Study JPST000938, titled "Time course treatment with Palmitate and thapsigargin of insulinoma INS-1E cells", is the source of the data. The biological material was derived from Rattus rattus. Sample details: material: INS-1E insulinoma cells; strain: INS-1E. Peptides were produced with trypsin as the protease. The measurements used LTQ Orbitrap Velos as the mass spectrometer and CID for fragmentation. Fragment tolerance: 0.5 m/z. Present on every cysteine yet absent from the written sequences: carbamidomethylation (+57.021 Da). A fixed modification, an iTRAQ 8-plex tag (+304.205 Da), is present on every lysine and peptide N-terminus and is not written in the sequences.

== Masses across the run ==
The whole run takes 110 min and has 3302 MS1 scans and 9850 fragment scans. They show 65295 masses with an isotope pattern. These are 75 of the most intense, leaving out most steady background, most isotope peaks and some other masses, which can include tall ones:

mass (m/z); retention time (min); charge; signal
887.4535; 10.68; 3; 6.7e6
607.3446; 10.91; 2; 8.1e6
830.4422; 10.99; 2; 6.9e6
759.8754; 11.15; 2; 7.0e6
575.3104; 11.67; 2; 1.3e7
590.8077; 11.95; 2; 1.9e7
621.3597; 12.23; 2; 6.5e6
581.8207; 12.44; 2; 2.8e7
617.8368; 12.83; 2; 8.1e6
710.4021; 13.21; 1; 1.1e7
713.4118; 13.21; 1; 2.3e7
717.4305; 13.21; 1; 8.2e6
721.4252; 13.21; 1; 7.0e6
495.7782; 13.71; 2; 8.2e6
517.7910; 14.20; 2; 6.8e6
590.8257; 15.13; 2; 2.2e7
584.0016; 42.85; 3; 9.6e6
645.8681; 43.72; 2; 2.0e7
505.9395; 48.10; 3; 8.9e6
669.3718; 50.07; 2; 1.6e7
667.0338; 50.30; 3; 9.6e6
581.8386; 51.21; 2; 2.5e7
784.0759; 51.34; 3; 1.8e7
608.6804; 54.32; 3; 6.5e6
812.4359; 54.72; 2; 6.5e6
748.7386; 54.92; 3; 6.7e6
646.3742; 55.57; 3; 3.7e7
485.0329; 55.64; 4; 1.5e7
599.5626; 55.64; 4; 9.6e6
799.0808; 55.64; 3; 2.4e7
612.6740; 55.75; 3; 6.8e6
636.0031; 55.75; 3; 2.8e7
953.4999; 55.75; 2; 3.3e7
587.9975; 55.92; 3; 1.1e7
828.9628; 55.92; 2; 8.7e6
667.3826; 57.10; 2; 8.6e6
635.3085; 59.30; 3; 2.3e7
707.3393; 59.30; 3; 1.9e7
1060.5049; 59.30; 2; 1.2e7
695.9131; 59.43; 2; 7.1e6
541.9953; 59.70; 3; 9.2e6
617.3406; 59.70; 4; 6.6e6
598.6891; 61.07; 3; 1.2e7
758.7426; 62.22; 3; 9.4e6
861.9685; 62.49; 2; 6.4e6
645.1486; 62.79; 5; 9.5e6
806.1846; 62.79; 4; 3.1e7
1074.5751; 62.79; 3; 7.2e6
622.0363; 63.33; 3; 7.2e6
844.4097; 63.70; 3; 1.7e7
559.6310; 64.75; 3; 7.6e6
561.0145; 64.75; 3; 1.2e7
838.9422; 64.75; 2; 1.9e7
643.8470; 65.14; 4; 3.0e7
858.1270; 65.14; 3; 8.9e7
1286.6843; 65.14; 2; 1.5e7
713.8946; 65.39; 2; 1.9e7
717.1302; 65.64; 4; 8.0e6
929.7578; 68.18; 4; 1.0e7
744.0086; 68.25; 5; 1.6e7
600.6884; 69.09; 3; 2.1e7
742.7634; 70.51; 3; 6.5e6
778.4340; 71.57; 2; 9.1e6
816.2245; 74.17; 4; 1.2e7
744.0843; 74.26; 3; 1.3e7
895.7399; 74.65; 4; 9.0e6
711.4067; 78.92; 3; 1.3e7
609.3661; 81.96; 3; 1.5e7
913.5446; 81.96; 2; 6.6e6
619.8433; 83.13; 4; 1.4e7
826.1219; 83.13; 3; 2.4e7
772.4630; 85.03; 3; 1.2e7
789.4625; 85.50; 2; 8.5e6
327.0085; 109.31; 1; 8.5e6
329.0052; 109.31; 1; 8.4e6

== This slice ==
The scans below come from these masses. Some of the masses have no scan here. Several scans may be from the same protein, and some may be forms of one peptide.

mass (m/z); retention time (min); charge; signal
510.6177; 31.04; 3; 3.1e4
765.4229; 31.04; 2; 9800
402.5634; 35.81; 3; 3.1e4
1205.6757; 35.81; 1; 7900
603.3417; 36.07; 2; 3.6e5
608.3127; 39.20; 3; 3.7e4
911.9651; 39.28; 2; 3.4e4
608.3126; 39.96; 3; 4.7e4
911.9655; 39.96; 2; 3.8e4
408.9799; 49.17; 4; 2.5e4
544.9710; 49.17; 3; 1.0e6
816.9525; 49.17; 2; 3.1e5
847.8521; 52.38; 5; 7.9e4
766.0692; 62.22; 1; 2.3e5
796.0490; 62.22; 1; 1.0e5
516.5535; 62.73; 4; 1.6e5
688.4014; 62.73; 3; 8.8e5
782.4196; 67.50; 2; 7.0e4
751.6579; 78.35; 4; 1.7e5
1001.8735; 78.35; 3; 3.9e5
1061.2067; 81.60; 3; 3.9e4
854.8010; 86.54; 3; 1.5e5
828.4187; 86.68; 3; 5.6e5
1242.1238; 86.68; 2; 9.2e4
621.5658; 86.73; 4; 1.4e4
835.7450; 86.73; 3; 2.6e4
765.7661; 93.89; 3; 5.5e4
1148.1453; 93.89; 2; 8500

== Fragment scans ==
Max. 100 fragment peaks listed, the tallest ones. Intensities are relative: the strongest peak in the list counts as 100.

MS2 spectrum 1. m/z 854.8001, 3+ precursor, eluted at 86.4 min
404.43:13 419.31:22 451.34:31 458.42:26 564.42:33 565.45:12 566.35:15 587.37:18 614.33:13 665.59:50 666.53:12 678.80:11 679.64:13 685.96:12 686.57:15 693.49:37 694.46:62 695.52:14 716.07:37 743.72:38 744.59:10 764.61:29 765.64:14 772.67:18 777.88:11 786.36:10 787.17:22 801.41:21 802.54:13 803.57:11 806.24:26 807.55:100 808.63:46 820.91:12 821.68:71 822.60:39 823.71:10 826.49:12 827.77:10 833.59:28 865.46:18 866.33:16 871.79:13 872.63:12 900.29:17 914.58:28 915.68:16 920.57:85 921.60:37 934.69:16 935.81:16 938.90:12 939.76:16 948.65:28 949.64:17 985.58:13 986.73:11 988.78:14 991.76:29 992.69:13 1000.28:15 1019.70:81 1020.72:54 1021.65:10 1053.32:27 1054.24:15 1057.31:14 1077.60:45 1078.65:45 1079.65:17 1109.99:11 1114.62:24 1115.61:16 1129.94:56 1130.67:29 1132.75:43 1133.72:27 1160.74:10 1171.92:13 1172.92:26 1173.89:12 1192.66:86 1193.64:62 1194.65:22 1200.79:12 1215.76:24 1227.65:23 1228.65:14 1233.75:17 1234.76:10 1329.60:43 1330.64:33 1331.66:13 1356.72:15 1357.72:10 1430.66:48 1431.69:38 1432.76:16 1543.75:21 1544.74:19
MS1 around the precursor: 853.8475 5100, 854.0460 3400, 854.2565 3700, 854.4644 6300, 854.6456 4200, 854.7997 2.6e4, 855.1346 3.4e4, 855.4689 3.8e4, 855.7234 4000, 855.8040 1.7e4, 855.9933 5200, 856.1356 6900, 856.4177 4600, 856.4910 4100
Annotated peaks:
  419.31 b1+
  458.42 y4+
  566.35 b2+
  587.37 y5+
  665.59 y11++
  685.96 b9++
  694.46 b3+
  695.52 b3+ 13C
  716.07 y12++
  743.72 b10++
  772.67 y13++
  807.55 b4+
  808.63 b4+ 13C
  833.59 y7+
  865.46 b12++
  920.57 b5+
  921.60 b5+ 13C
  948.65 y8+
  949.64 y8+ 13C
  988.78 b14++
  1019.70 b6+
  1020.72 b6+ 13C
  1053.32 b15++
  1077.60 y9+
  1132.75 b7+
  1133.72 b7+ 13C
  1192.66 y10+
  1193.64 y10+ 13C
  1215.76 b8-H2O+
  1233.75 b8+
  1234.76 b8+ 13C
  1329.60 y11+
  1330.64 y11+ 13C
  1430.66 y12+
  1431.69 y12+ 13C
  1543.75 y13+
  1544.74 y13+ 13C
Best hit: NFQLLVITHDEDFVELLGR
P(correct): 0.99
Source protein: DNA repair protein RAD50 (Rad50, Q9JIL8, Rattus norvegicus)

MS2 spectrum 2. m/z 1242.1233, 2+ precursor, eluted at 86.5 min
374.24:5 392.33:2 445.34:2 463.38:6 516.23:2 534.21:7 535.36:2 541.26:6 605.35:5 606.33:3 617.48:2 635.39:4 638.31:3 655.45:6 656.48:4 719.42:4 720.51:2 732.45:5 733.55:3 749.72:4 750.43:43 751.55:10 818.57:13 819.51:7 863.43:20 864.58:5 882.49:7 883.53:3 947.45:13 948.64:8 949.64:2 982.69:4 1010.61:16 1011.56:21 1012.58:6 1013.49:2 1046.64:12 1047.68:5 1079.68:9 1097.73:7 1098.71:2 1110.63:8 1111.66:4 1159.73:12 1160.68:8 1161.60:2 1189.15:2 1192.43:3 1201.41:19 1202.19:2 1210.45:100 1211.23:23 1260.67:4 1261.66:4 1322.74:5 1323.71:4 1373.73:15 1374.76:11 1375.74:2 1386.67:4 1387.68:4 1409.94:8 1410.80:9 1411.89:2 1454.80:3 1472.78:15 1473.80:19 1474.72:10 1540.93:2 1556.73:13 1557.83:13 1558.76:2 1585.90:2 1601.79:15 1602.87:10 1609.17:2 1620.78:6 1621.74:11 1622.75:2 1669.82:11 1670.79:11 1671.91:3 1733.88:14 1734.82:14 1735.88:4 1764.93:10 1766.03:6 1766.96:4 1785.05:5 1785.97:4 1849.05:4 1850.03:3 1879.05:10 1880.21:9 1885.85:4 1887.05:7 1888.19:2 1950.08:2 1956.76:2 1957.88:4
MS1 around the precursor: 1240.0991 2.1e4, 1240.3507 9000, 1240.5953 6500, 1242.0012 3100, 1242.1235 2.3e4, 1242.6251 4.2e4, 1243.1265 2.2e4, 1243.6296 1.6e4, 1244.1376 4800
Annotated peaks:
  392.33 b1+
  445.34 b2-H2O+
  463.38 b2+
  516.23 b3-H2O+
  534.21 b3+
  535.36 b3+ 13C
  605.35 y5+
  617.48 b4-H2O+
  635.39 b4+
  719.42 y6+
  732.45 b5-H2O+
  733.55 b5-H2O+ 13C
  750.43 b5+
  751.55 b5+ 13C
  863.43 b6+
  882.49 y7+
  883.53 y7+ 13C
  982.69 a7+
  1010.61 b7+
  1011.56 y8+
  1012.58 y8+ 13C
  1046.64 y18++
  1079.68 b8-H2O+
  1097.73 b8+
  1098.71 b8+ 13C
  1110.63 y9+
  1111.66 y9+ 13C
  1260.67 b9+
  1373.73 b10+
  1374.76 b10+ 13C
  1386.67 y11+
  1387.68 y11+ 13C
  1454.80 b11-H2O+
  1472.78 b11+
  1473.80 y12+
  1474.72 y12+ 13C
  1601.79 b12+
  1602.87 b12+ 13C
  1620.78 y13+
  1733.88 y14+
  1734.82 y14+ 13C
  1764.93 b13+
  1766.03 b13+ 13C
  1849.05 y15+
  1850.03 y15+ 13C
  1879.05 b14+
  1880.21 b14+ 13C
  1950.08 y16+
  1957.88 b15-H2O+
Best hit: SAATDIFSYLVEYNPSM[Oxidation]VR
P(correct): 0.99
Source protein: SMEK homolog 1 (Ppp4r3a, A0A8I6AS21, Rattus norvegicus)

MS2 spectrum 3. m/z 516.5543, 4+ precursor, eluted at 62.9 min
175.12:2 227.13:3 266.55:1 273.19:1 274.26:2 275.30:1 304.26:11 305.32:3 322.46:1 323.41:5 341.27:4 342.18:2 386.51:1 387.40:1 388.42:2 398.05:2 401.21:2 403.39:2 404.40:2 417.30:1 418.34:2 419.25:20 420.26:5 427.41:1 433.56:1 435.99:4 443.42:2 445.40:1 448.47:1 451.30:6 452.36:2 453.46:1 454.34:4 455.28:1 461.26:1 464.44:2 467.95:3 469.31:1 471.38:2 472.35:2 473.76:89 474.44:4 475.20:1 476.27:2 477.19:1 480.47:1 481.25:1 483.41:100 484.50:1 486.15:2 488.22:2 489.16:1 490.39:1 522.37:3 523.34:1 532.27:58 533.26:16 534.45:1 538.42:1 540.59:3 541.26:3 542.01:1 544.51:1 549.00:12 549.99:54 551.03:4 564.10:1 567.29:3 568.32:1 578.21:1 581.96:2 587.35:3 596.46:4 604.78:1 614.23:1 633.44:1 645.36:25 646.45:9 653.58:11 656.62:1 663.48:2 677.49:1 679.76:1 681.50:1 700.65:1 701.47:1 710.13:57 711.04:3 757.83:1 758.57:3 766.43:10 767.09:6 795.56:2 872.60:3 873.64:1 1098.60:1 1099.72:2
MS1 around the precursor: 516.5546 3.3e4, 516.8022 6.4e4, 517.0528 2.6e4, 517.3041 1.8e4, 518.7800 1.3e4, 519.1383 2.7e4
Annotated peaks:
  304.26 y2+
  419.25 y3+
  420.26 b1+
  483.41 b3++
  532.27 y4+
  549.00 y11+++
  549.99 y9++
  596.46 b5++
  645.36 y5+
  646.45 y5+ 13C
  653.58 b6++
  710.13 b7++
  758.57 y6+
  766.43 b8++ or y10++
  872.60 y7+
  873.64 y7+ 13C
Best hit: DLKPENLLLDER
P(correct): 0.85
Alternatives: DIKPENLLLDER (prob. 0.10)
These differ only by I and L, which have the same mass.
Source protein: Serine/threonine-protein kinase BRSK2 (Brsk2, D3ZML2, Rattus norvegicus) (or a close relative)

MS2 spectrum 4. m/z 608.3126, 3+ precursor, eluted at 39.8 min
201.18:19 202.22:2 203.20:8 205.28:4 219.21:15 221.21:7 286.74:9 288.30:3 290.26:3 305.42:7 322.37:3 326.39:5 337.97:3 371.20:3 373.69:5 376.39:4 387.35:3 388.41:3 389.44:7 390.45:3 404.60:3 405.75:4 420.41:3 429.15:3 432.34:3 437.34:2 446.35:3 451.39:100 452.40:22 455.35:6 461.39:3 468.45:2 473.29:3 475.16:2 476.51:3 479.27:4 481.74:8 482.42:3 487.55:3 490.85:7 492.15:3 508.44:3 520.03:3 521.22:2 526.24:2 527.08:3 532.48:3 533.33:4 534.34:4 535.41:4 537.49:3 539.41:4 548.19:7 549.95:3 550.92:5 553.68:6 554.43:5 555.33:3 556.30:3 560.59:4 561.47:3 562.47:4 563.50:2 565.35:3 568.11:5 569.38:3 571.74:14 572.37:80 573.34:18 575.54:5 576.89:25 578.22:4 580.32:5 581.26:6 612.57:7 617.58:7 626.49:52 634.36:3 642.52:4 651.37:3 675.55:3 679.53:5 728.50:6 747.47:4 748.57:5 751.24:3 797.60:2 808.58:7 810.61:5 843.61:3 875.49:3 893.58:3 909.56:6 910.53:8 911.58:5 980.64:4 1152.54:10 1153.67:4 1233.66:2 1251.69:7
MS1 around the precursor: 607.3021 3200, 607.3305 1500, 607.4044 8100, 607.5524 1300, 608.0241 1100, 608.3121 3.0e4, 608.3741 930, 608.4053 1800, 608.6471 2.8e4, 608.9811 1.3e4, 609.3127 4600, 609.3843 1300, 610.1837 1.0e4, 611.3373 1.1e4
Annotated peaks:
  286.74 y5++
  572.37 y5+
  573.34 y5+ 13C
  576.89 b8++
  626.49 b9++
  679.53 b3+
  728.50 y7+
  909.56 b5+
  980.64 b6+
  1152.54 b8+
  1153.67 b8+ 13C
  1251.69 b9+
Best hit: NM[Oxidation]LETADGVPVNSR
P(correct): 0.99
Source protein: Disco-interacting protein 2 homolog A (Dip2a, F1LZ43, Rattus norvegicus)

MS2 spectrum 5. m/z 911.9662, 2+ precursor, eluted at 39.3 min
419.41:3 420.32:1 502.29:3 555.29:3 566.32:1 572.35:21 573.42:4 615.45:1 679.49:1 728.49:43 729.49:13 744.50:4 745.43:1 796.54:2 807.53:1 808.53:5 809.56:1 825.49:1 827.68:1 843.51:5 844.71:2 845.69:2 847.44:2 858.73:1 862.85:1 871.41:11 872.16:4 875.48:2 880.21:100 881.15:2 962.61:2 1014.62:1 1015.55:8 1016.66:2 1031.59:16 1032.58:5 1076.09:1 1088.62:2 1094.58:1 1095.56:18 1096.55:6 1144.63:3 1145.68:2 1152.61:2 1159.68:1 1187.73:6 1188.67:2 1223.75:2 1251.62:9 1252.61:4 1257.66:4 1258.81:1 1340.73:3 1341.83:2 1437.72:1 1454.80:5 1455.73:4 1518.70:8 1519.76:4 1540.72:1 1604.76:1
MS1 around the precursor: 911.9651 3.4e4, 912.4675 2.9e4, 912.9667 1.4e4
The same neutral mass as scan 4, in a different charge state and at about the same time. Recurring here: that scan's b8+, b9+, y5+ and y7+.
Annotated peaks:
  419.41 b1+
  420.32 b1+ 13C
  555.29 y5-NH3+
  572.35 y5+
  573.42 y5+ 13C
  728.49 y7+
  729.49 y7+ 13C
  808.53 b4+
  809.56 b4+ 13C
  843.51 y8+
  844.71 y8+ 13C
  1015.55 y10+
  1016.66 y10+ 13C
  1095.56 b7+
  1096.55 b7+ 13C
  1144.63 y11+
  1145.68 y11+ 13C
  1152.61 b8+
  1251.62 b9+
  1252.61 b9+ 13C
  1257.66 y12+
  1258.81 y12+ 13C
Best hit: NM[Oxidation]LETADGVPVNSR
P(correct): 0.99
Source protein: Disco-interacting protein 2 homolog A (Dip2a, F1LZ43, Rattus norvegicus)

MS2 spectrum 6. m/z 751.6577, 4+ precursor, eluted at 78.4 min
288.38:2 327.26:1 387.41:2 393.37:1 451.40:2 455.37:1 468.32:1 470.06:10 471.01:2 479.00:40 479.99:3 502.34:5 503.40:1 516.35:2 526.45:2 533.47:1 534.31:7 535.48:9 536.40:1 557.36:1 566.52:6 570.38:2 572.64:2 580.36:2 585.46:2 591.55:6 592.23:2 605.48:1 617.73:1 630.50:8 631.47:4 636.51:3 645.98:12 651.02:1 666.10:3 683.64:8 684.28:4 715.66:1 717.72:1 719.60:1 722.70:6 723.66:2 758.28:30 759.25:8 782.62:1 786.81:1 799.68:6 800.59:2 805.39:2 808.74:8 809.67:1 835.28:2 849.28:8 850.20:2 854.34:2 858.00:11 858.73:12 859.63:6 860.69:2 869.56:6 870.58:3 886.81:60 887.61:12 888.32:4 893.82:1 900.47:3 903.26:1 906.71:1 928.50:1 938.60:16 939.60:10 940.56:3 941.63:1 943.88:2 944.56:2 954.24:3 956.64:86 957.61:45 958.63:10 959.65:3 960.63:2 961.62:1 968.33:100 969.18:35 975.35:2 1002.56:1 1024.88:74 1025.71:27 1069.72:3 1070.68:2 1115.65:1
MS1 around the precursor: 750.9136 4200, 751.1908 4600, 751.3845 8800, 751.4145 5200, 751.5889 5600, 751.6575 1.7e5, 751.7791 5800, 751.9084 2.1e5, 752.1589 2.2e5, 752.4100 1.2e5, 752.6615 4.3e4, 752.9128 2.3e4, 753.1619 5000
Annotated peaks:
  288.38 y2+
  387.41 y3+
  479.00 y8++
  502.34 y4+
  503.40 y4+ 13C
  535.48 y9++
  630.50 y5+
  666.10 b8++
  758.28 b10++ or y6+
  808.74 b11++
  858.00 b12++
  886.81 b13++
  938.60 y8-H2O+
  939.60 y8-H2O+ 13C
  956.64 y8+
  957.61 y8+ 13C
  968.33 b14++
  1024.88 b15++
  1069.72 y9+
  1070.68 y9+ 13C
Best hit: YYLTDVDRIATVGYLPTQQDVLR
P(correct): 0.99
Source protein: Guanine nucleotide-binding protein subunit alpha-11 (Gna11, Q9JID2, Rattus norvegicus)

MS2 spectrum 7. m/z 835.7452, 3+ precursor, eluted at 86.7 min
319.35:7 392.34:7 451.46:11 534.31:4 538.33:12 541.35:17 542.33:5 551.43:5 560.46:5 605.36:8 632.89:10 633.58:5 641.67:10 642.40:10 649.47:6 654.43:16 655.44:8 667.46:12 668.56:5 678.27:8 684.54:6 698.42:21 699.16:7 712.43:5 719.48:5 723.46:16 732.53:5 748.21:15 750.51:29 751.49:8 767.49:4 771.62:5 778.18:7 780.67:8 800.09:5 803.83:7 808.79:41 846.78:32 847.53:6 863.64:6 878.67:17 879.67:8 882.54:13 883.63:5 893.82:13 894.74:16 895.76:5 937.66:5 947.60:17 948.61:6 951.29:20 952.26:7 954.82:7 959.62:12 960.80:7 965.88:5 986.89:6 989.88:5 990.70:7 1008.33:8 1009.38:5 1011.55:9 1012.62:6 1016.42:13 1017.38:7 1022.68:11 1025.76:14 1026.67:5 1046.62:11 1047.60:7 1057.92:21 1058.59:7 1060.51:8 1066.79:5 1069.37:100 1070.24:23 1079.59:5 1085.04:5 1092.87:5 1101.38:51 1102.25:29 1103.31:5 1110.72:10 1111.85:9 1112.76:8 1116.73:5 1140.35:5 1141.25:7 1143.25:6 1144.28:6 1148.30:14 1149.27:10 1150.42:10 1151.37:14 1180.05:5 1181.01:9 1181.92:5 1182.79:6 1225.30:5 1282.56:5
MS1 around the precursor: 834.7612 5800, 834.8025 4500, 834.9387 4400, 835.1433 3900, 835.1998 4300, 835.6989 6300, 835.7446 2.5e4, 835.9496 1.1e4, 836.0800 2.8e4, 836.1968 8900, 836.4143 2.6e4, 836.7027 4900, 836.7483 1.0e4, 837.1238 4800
Annotated peaks: -
Best hit: no confident match

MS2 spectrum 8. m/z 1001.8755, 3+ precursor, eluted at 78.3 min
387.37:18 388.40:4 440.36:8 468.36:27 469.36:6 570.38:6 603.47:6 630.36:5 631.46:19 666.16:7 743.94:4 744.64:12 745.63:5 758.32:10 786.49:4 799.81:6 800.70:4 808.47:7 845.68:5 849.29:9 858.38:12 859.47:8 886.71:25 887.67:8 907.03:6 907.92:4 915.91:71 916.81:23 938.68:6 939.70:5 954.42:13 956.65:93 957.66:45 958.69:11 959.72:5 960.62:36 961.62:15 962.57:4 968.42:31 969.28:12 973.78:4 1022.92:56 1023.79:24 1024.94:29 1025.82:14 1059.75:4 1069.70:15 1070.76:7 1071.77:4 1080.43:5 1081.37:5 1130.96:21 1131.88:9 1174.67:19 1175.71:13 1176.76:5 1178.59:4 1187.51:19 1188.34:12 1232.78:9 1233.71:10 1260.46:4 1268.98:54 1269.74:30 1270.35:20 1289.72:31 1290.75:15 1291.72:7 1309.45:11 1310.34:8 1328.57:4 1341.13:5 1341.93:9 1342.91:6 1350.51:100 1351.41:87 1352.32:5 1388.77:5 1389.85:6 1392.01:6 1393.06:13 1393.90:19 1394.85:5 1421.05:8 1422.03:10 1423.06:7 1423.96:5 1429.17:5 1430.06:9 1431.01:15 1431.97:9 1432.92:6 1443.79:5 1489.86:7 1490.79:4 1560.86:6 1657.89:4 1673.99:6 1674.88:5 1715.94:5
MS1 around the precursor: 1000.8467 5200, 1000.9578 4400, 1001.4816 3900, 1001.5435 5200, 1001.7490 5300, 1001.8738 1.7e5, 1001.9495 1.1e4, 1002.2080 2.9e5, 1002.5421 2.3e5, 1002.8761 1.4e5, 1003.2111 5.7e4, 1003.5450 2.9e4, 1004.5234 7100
The same neutral mass as scan 6, at another charge and at about the same time. The peaks in common include that scan's b12++, b13++, b14++, b15++, y3+, y5+, y8+ and y9+.
Annotated peaks:
  387.37 y3+
  388.40 y3+ 13C
  440.36 a1+
  468.36 b1+
  469.36 b1+ 13C
  603.47 a2+
  630.36 y5+
  631.46 b2+
  744.64 b3+
  758.32 b10++ or y6+
  808.47 b11++
  845.68 b4+
  849.29 b12-H2O++
  858.38 b12++
  886.71 b13++
  915.91 y16++
  938.68 y8-H2O+
  956.65 y8+
  957.66 y8+ 13C
  960.62 b5+
  961.62 b5+ 13C
  968.42 b14++
  1022.92 y18++
  1024.94 b15++
  1059.75 b6+
  1069.70 y9+
  1070.76 y9+ 13C
  1130.96 y20++
  1174.67 b7+
  1175.71 b7+ 13C
  1187.51 y21++ or b18++
  1232.78 y10+
  1268.98 y22++
  1289.72 y11+
  1290.75 y11+ 13C
  1309.45 b20++
  1388.77 y12+
  1443.79 b9+
  1489.86 y13+
  1490.79 y13+ 13C
  1560.86 y14+
  1673.99 y15+
  1674.88 y15+ 13C
Best hit: YYLTDVDRIATVGYLPTQQDVLR
P(correct): 0.99
Source protein: Guanine nucleotide-binding protein subunit alpha-11 (Gna11, Q9JID2, Rattus norvegicus)

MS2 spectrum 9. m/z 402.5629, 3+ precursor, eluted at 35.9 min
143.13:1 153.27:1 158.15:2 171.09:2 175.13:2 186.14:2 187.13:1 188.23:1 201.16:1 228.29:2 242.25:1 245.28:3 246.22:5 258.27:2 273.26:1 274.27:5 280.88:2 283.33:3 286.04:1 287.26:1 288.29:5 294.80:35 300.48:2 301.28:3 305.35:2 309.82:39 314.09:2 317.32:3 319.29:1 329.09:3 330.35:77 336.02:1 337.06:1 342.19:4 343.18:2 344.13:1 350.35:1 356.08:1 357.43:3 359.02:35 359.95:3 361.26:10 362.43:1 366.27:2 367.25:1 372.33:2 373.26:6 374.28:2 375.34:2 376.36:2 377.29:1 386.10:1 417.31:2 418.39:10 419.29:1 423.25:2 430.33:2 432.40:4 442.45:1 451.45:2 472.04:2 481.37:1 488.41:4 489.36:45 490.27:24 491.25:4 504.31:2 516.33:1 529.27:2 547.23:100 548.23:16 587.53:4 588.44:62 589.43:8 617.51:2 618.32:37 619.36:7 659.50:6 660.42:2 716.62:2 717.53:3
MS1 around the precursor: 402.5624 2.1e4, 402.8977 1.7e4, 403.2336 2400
Annotated peaks:
  175.13 y1+
  246.22 y2+
  274.27 y5++
  294.80 b3++
  309.82 y6++
  330.35 b4++
  359.02 b5++
  361.26 y3+
  362.43 y3+ 13C
  418.39 b1+
  419.29 b1+ 13C
  423.25 b6++
  489.36 b2+
  547.23 y5+
  548.23 y5+ 13C
  588.44 b3+
  589.43 b3+ 13C
  618.32 y6+
  619.36 y6+ 13C
  659.50 b4+
  660.42 b4+ 13C
  717.53 y7+
Best hit: LAVAGEDAR
P(correct): 0.99
Source protein: Coronin-7 (Coro7, O35828, Rattus norvegicus)

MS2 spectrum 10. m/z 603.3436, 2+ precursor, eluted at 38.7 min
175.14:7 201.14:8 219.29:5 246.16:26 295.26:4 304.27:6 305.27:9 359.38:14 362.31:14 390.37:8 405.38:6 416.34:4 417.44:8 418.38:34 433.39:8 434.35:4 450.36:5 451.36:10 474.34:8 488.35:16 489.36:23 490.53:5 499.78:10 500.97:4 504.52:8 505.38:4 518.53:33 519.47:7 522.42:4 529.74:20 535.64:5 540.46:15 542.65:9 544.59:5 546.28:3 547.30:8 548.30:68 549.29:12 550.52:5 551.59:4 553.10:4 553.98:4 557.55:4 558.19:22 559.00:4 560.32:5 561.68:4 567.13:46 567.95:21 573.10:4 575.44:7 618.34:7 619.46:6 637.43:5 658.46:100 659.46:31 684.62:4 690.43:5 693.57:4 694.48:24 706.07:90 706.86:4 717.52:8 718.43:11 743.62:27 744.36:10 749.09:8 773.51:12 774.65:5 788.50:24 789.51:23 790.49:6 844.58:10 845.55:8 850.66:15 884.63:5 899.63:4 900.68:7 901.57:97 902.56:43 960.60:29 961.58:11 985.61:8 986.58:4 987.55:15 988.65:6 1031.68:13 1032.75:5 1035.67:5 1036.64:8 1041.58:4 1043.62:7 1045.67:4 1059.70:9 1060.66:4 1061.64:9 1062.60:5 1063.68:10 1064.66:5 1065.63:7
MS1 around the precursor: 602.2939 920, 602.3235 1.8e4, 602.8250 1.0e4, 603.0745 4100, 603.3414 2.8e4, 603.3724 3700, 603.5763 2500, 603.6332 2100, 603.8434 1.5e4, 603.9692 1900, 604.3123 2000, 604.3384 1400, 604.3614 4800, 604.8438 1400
Same neutral mass as scan 9, in a different charge state, but 3 min later. Shared peaks include scan 9's b1+, b2+, y1+, y2+, y5+ and y6+.
Annotated peaks:
  175.14 y1+
  246.16 y2+
  359.38 y7++
  390.37 a1+
  418.38 b1+
  489.36 b2+
  490.53 b2+ 13C
  547.30 y5+
  618.34 y6+
  788.50 y8+
  960.60 b7+
  961.58 b7+ 13C
  1031.68 b8+
  1032.75 b8+ 13C
Best hit: LAVAGEDAR
P(correct): 0.90
Source protein: Coronin-7 (Coro7, O35828, Rattus norvegicus)

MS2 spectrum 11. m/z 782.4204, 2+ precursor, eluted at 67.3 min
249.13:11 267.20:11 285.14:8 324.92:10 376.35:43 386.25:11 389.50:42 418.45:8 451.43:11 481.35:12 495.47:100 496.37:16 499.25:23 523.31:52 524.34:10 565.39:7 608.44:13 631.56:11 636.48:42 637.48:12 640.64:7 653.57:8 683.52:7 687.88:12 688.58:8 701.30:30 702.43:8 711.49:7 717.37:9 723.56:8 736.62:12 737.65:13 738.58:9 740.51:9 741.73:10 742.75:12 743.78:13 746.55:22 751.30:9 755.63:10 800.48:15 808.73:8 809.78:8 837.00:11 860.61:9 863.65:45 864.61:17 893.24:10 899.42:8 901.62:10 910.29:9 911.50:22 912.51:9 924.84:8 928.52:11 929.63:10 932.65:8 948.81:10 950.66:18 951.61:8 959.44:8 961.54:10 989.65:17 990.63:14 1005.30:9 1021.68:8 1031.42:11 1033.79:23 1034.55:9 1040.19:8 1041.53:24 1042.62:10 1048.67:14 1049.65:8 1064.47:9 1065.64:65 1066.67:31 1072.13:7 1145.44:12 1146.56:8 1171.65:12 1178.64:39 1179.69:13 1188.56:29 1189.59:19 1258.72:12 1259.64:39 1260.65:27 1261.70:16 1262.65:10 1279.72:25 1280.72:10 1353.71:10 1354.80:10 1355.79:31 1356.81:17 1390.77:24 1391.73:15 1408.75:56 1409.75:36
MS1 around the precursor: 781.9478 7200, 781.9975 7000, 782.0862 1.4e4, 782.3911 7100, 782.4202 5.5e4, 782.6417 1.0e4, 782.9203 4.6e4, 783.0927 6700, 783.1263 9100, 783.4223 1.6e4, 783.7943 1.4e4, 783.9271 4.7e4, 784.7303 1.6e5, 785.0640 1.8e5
Annotated peaks:
  285.14 y2+
  376.35 b1+
  386.25 y3+
  495.47 a2+
  499.25 y4+
  523.31 b2+
  524.34 b2+ 13C
  608.44 a3+
  636.48 b3+
  637.48 b3+ 13C
  701.30 y6+
  702.43 y6+ 13C
  746.55 b4-H2O+
  800.48 y7+
  863.65 b5+
  864.61 b5+ 13C
  928.52 y8+
  932.65 b6-H2O+
  950.66 b6+
  951.61 b6+ 13C
  1041.53 y9+
  1042.62 y9+ 13C
  1065.64 b7+
  1066.67 b7+ 13C
  1178.64 b8+
  1179.69 b8+ 13C
  1188.56 y10+
  1189.59 y10+ 13C
  1279.72 b9+
  1280.72 b9+ 13C
  1390.77 b10-H2O+
  1408.75 b10+
  1409.75 b10+ 13C
Best hit: AFIQVSDLTEH
P(correct): 0.99
Source protein: Large ribosomal subunit protein eL8 (Zscan12, A0A0G2K4Z9, Rattus norvegicus)

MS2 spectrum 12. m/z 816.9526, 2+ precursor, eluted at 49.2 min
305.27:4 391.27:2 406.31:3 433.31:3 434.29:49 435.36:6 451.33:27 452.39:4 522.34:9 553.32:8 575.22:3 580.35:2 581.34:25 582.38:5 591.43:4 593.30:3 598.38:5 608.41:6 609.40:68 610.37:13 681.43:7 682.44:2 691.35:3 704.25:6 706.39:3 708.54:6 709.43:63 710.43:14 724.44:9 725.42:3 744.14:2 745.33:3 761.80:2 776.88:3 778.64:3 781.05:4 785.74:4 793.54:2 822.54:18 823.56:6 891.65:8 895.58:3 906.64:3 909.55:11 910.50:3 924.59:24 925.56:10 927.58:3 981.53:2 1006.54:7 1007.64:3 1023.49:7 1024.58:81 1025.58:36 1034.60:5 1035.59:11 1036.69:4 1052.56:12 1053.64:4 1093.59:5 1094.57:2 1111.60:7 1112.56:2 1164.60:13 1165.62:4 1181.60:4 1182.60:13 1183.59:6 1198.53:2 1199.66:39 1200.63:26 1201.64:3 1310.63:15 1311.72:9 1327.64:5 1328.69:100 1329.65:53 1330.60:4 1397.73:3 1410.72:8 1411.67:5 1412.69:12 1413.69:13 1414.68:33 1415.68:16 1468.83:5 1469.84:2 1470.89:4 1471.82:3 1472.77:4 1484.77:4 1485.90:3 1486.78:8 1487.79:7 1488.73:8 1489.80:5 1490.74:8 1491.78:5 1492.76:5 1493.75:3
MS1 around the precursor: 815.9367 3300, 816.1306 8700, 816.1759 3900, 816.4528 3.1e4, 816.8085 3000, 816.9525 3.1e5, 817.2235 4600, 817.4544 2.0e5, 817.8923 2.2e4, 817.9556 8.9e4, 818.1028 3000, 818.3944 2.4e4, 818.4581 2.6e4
Annotated peaks:
  433.31 y1-H2O+
  434.29 b1+
  435.36 b1+ 13C
  451.33 y1+
  452.39 y1+ 13C
  522.34 y2+
  553.32 a2+
  581.34 b2+
  582.38 b2+ 13C
  609.40 y3+
  610.37 y3+ 13C
  681.43 a3+
  691.35 b3-H2O+
  706.39 y4-H2O+
  709.43 b3+
  710.43 b3+ 13C
  724.44 y4+
  725.42 y4+ 13C
  793.54 y5-H2O+
  822.54 b4+
  823.56 b4+ 13C
  891.65 b5-H2O+
  906.64 y6-H2O+
  909.55 b5+
  910.50 b5+ 13C
  924.59 y6+
  925.56 y6+ 13C
  1006.54 b6-H2O+
  1024.58 b6+
  1025.58 b6+ 13C
  1034.60 y7-H2O+
  1035.59 y7-NH3+
  1036.69 y7-NH3+ 13C
  1052.56 y7+
  1053.64 y7+ 13C
  1093.59 b7-H2O+
  1111.60 b7+
  1112.56 b7+ 13C
  1164.60 b8-H2O+
  1181.60 y8-H2O+
  1182.60 b8+
  1183.59 b8+ 13C
  1199.66 y8+
  1200.63 y8+ 13C
Best hit: EFQLSDSAK
P(correct): 0.99
Source protein: Guanine nucleotide-binding protein subunit alpha-11 (Gna11, Q9JID2, Rattus norvegicus)

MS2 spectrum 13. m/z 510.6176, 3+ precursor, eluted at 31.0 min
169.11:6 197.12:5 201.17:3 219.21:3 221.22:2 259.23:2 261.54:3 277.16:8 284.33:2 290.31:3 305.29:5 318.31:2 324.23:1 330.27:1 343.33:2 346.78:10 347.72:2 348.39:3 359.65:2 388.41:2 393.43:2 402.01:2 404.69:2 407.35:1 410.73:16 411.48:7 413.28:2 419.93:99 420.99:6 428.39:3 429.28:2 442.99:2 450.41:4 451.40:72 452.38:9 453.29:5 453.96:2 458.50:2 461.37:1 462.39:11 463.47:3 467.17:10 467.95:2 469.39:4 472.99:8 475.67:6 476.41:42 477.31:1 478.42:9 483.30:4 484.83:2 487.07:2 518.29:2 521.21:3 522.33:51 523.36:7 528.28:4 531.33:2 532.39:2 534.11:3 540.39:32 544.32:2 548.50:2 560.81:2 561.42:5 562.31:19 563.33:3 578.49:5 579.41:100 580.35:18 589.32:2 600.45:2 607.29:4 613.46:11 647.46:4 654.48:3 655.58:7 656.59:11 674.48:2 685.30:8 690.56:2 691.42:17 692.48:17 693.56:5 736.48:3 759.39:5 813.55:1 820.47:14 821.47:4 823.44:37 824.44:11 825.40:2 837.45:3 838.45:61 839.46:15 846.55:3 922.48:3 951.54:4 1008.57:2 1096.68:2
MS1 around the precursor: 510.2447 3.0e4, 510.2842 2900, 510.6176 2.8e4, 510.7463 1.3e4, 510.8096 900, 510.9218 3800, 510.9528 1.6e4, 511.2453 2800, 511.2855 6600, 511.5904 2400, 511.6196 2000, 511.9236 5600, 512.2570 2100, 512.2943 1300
Annotated peaks:
  346.78 y4++
  410.73 b5-H2O++
  419.93 b5++
  451.40 y1+
  452.38 y1+ 13C
  467.17 b6-H2O++
  476.41 b6++
  484.83 y6++
  522.33 y2+
  523.36 y2+ 13C
  540.39 b8++
  544.32 b3-H2O+
  561.42 y3-H2O+
  562.31 b3+
  563.33 b3+ 13C
  579.41 y3+
  580.35 y3+ 13C
  691.42 b4+
  820.47 b5-H2O+
  821.47 b5-H2O+ 13C
  838.45 b5+
Best hit: DAAEM[Oxidation]LGAK
P(correct): 0.98
Source protein: Kinesin-like protein (Kif3b, A0ABK0LAF7, Rattus norvegicus)

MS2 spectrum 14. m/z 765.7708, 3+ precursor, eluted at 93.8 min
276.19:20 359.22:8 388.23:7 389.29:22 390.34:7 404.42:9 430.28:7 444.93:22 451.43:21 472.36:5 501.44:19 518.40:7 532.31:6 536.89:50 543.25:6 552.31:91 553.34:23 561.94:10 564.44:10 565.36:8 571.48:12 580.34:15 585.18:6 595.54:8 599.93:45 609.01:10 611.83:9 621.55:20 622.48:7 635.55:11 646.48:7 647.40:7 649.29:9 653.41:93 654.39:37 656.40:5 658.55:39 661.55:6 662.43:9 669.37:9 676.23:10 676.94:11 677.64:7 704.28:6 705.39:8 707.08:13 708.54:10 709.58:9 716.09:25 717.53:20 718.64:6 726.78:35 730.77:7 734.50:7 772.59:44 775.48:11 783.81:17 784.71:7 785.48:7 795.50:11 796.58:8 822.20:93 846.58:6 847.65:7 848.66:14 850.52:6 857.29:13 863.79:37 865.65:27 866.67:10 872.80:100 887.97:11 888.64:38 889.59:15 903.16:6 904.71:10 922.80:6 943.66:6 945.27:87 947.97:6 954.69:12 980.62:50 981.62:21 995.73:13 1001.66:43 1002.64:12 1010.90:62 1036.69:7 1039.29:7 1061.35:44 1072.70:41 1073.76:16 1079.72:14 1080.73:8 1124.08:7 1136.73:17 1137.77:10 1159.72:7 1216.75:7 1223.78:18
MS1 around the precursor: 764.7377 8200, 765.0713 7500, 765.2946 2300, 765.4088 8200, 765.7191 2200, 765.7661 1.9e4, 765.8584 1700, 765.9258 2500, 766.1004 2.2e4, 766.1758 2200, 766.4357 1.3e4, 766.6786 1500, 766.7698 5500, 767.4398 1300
Annotated peaks:
  276.19 y2+
  389.29 y3+
  390.34 y3+ 13C
  404.42 b1+
  532.31 b2+
  552.31 y4+
  553.34 y4+ 13C
  599.93 b9-H2O++
  609.01 b9++
  653.41 y5+
  654.39 y5+ 13C
  658.55 b10++
  661.55 b3+
  707.08 b11-H2O++
  716.09 b11++
  734.50 y6-H2O+
  772.59 b12++
  775.48 b4+
  822.20 b13++
  847.65 y7-H2O+
  863.79 b14-H2O++
  865.65 y7+
  866.67 y7+ 13C
  872.80 b14++
  888.64 b5+
  889.59 b5+ 13C
  945.27 b15-H2O++
  980.62 y8+
  981.62 y8+ 13C
  1001.66 b6+
  1002.64 b6+ 13C
  1010.90 b16++
  1061.35 b17++
  1072.70 b7+
  1073.76 b7+ 13C
  1079.72 y9+
  1080.73 y9+ 13C
  1136.73 y10+
  1137.77 y10+ 13C
  1159.72 b8+
  1216.75 b9+
  1223.78 y11+
Best hit: VQENLLASGVDLVTYITR
P(correct): 0.90
Source protein: V-type proton ATPase subunit C 1 (Atp6v1c1, Q5FVI6, Rattus norvegicus)

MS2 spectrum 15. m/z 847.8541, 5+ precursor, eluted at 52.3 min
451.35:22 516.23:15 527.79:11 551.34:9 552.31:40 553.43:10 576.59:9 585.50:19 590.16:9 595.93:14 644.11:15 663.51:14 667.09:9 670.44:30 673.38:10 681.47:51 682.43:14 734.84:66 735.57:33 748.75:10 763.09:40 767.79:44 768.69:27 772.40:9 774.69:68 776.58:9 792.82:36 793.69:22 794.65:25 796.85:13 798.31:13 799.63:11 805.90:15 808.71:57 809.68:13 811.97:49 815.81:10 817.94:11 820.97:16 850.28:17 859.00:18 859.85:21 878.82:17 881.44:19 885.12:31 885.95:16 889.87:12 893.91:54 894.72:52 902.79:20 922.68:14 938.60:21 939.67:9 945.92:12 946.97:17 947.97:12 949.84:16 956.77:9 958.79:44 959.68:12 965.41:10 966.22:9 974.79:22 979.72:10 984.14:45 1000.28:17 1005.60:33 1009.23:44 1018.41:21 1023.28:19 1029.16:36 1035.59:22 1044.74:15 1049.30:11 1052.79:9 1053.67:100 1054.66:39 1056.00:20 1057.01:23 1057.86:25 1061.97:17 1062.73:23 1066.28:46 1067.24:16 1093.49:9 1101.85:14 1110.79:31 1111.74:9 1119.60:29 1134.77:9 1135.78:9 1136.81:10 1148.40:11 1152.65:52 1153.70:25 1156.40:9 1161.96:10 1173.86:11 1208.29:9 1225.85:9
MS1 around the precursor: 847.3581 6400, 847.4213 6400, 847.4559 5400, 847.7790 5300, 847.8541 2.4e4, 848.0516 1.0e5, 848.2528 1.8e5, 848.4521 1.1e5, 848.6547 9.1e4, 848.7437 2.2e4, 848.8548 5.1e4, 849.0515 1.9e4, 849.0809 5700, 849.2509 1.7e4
Annotated peaks:
  451.35 y1+
  552.31 y2+
  553.43 y2+ 13C
  585.50 b5++
  681.47 y3+
  682.43 y3+ 13C
  734.84 b8++ or y15+++
  794.65 y4+
  808.71 b9++
  881.44 y5+
  938.60 y6+
  939.67 y6+ 13C
  1029.16 b21+++
  1052.79 y7+
  1053.67 b15++
  1110.79 b16++
  1225.85 b18++
Best hit: TKSEN[Deamidated]GLEFTSSGSANTETTKVNGSLETK
P(correct): 0.90
Source protein: Non-selective voltage-gated ion channel VDAC1 (Vdac1, Q9Z2L0, Rattus norvegicus)

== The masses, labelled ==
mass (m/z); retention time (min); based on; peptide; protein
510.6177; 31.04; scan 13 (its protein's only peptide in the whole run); DAAEM[Oxidation]LGAK; Kif3b (rests on one peptide)
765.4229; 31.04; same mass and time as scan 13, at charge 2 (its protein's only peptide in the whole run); DAAEM[Oxidation]LGAK; Kif3b (rests on one peptide)
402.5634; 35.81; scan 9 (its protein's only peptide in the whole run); LAVAGEDAR; Coro7 (rests on one peptide)
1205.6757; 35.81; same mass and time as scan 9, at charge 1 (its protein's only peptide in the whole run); LAVAGEDAR; Coro7 (rests on one peptide)
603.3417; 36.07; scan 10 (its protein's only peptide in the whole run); LAVAGEDAR; Coro7 (rests on one peptide)
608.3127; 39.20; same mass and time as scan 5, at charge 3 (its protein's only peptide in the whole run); NM[Oxidation]LETADGVPVNSR; Dip2a (rests on one peptide)
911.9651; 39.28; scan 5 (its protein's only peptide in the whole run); NM[Oxidation]LETADGVPVNSR; Dip2a (rests on one peptide)
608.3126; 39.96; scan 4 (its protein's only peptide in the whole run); NM[Oxidation]LETADGVPVNSR; Dip2a (rests on one peptide)
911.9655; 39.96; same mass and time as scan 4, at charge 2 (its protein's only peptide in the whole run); NM[Oxidation]LETADGVPVNSR; Dip2a (rests on one peptide)
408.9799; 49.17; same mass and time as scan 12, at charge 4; EFQLSDSAK; Gna11
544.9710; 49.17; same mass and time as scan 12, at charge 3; EFQLSDSAK; Gna11
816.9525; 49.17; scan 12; EFQLSDSAK; Gna11
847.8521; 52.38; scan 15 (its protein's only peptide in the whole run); TKSEN[Deamidated]GLEFTSSGSANTETTKVNGSLETK; Vdac1 (rests on one peptide)
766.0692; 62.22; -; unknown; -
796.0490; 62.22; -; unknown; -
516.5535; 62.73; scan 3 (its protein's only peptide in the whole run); DLKPENLLLDER; Brsk2 (or a close relative) (rests on one peptide)
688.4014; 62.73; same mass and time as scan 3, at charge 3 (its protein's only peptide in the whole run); DLKPENLLLDER; Brsk2 (or a close relative) (rests on one peptide)
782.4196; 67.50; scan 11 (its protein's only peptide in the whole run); AFIQVSDLTEH; Zscan12 (rests on one peptide)
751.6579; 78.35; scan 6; YYLTDVDRIATVGYLPTQQDVLR; Gna11
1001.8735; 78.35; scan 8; YYLTDVDRIATVGYLPTQQDVLR; Gna11
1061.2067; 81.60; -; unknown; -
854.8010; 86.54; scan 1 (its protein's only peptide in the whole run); NFQLLVITHDEDFVELLGR; Rad50 (rests on one peptide)
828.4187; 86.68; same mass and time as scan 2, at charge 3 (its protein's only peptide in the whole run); SAATDIFSYLVEYNPSM[Oxidation]VR; Ppp4r3a (rests on one peptide)
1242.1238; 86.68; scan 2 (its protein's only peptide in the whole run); SAATDIFSYLVEYNPSM[Oxidation]VR; Ppp4r3a (rests on one peptide)
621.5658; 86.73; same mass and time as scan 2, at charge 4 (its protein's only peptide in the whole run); SAATDIFSYLVEYNPSM[Oxidation]VR; Ppp4r3a (rests on one peptide)
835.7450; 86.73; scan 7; unknown; -
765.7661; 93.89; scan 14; VQENLLASGVDLVTYITR; Atp6v1c1
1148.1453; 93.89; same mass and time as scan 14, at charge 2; VQENLLASGVDLVTYITR; Atp6v1c1

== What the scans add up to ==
- Scans 6, 8 and 12: 2 peptides of Guanine nucleotide-binding protein subunit alpha-11 (Gna11, Q9JID2, Rattus norvegicus). These scans cover residues 150-181 of its 359 residues.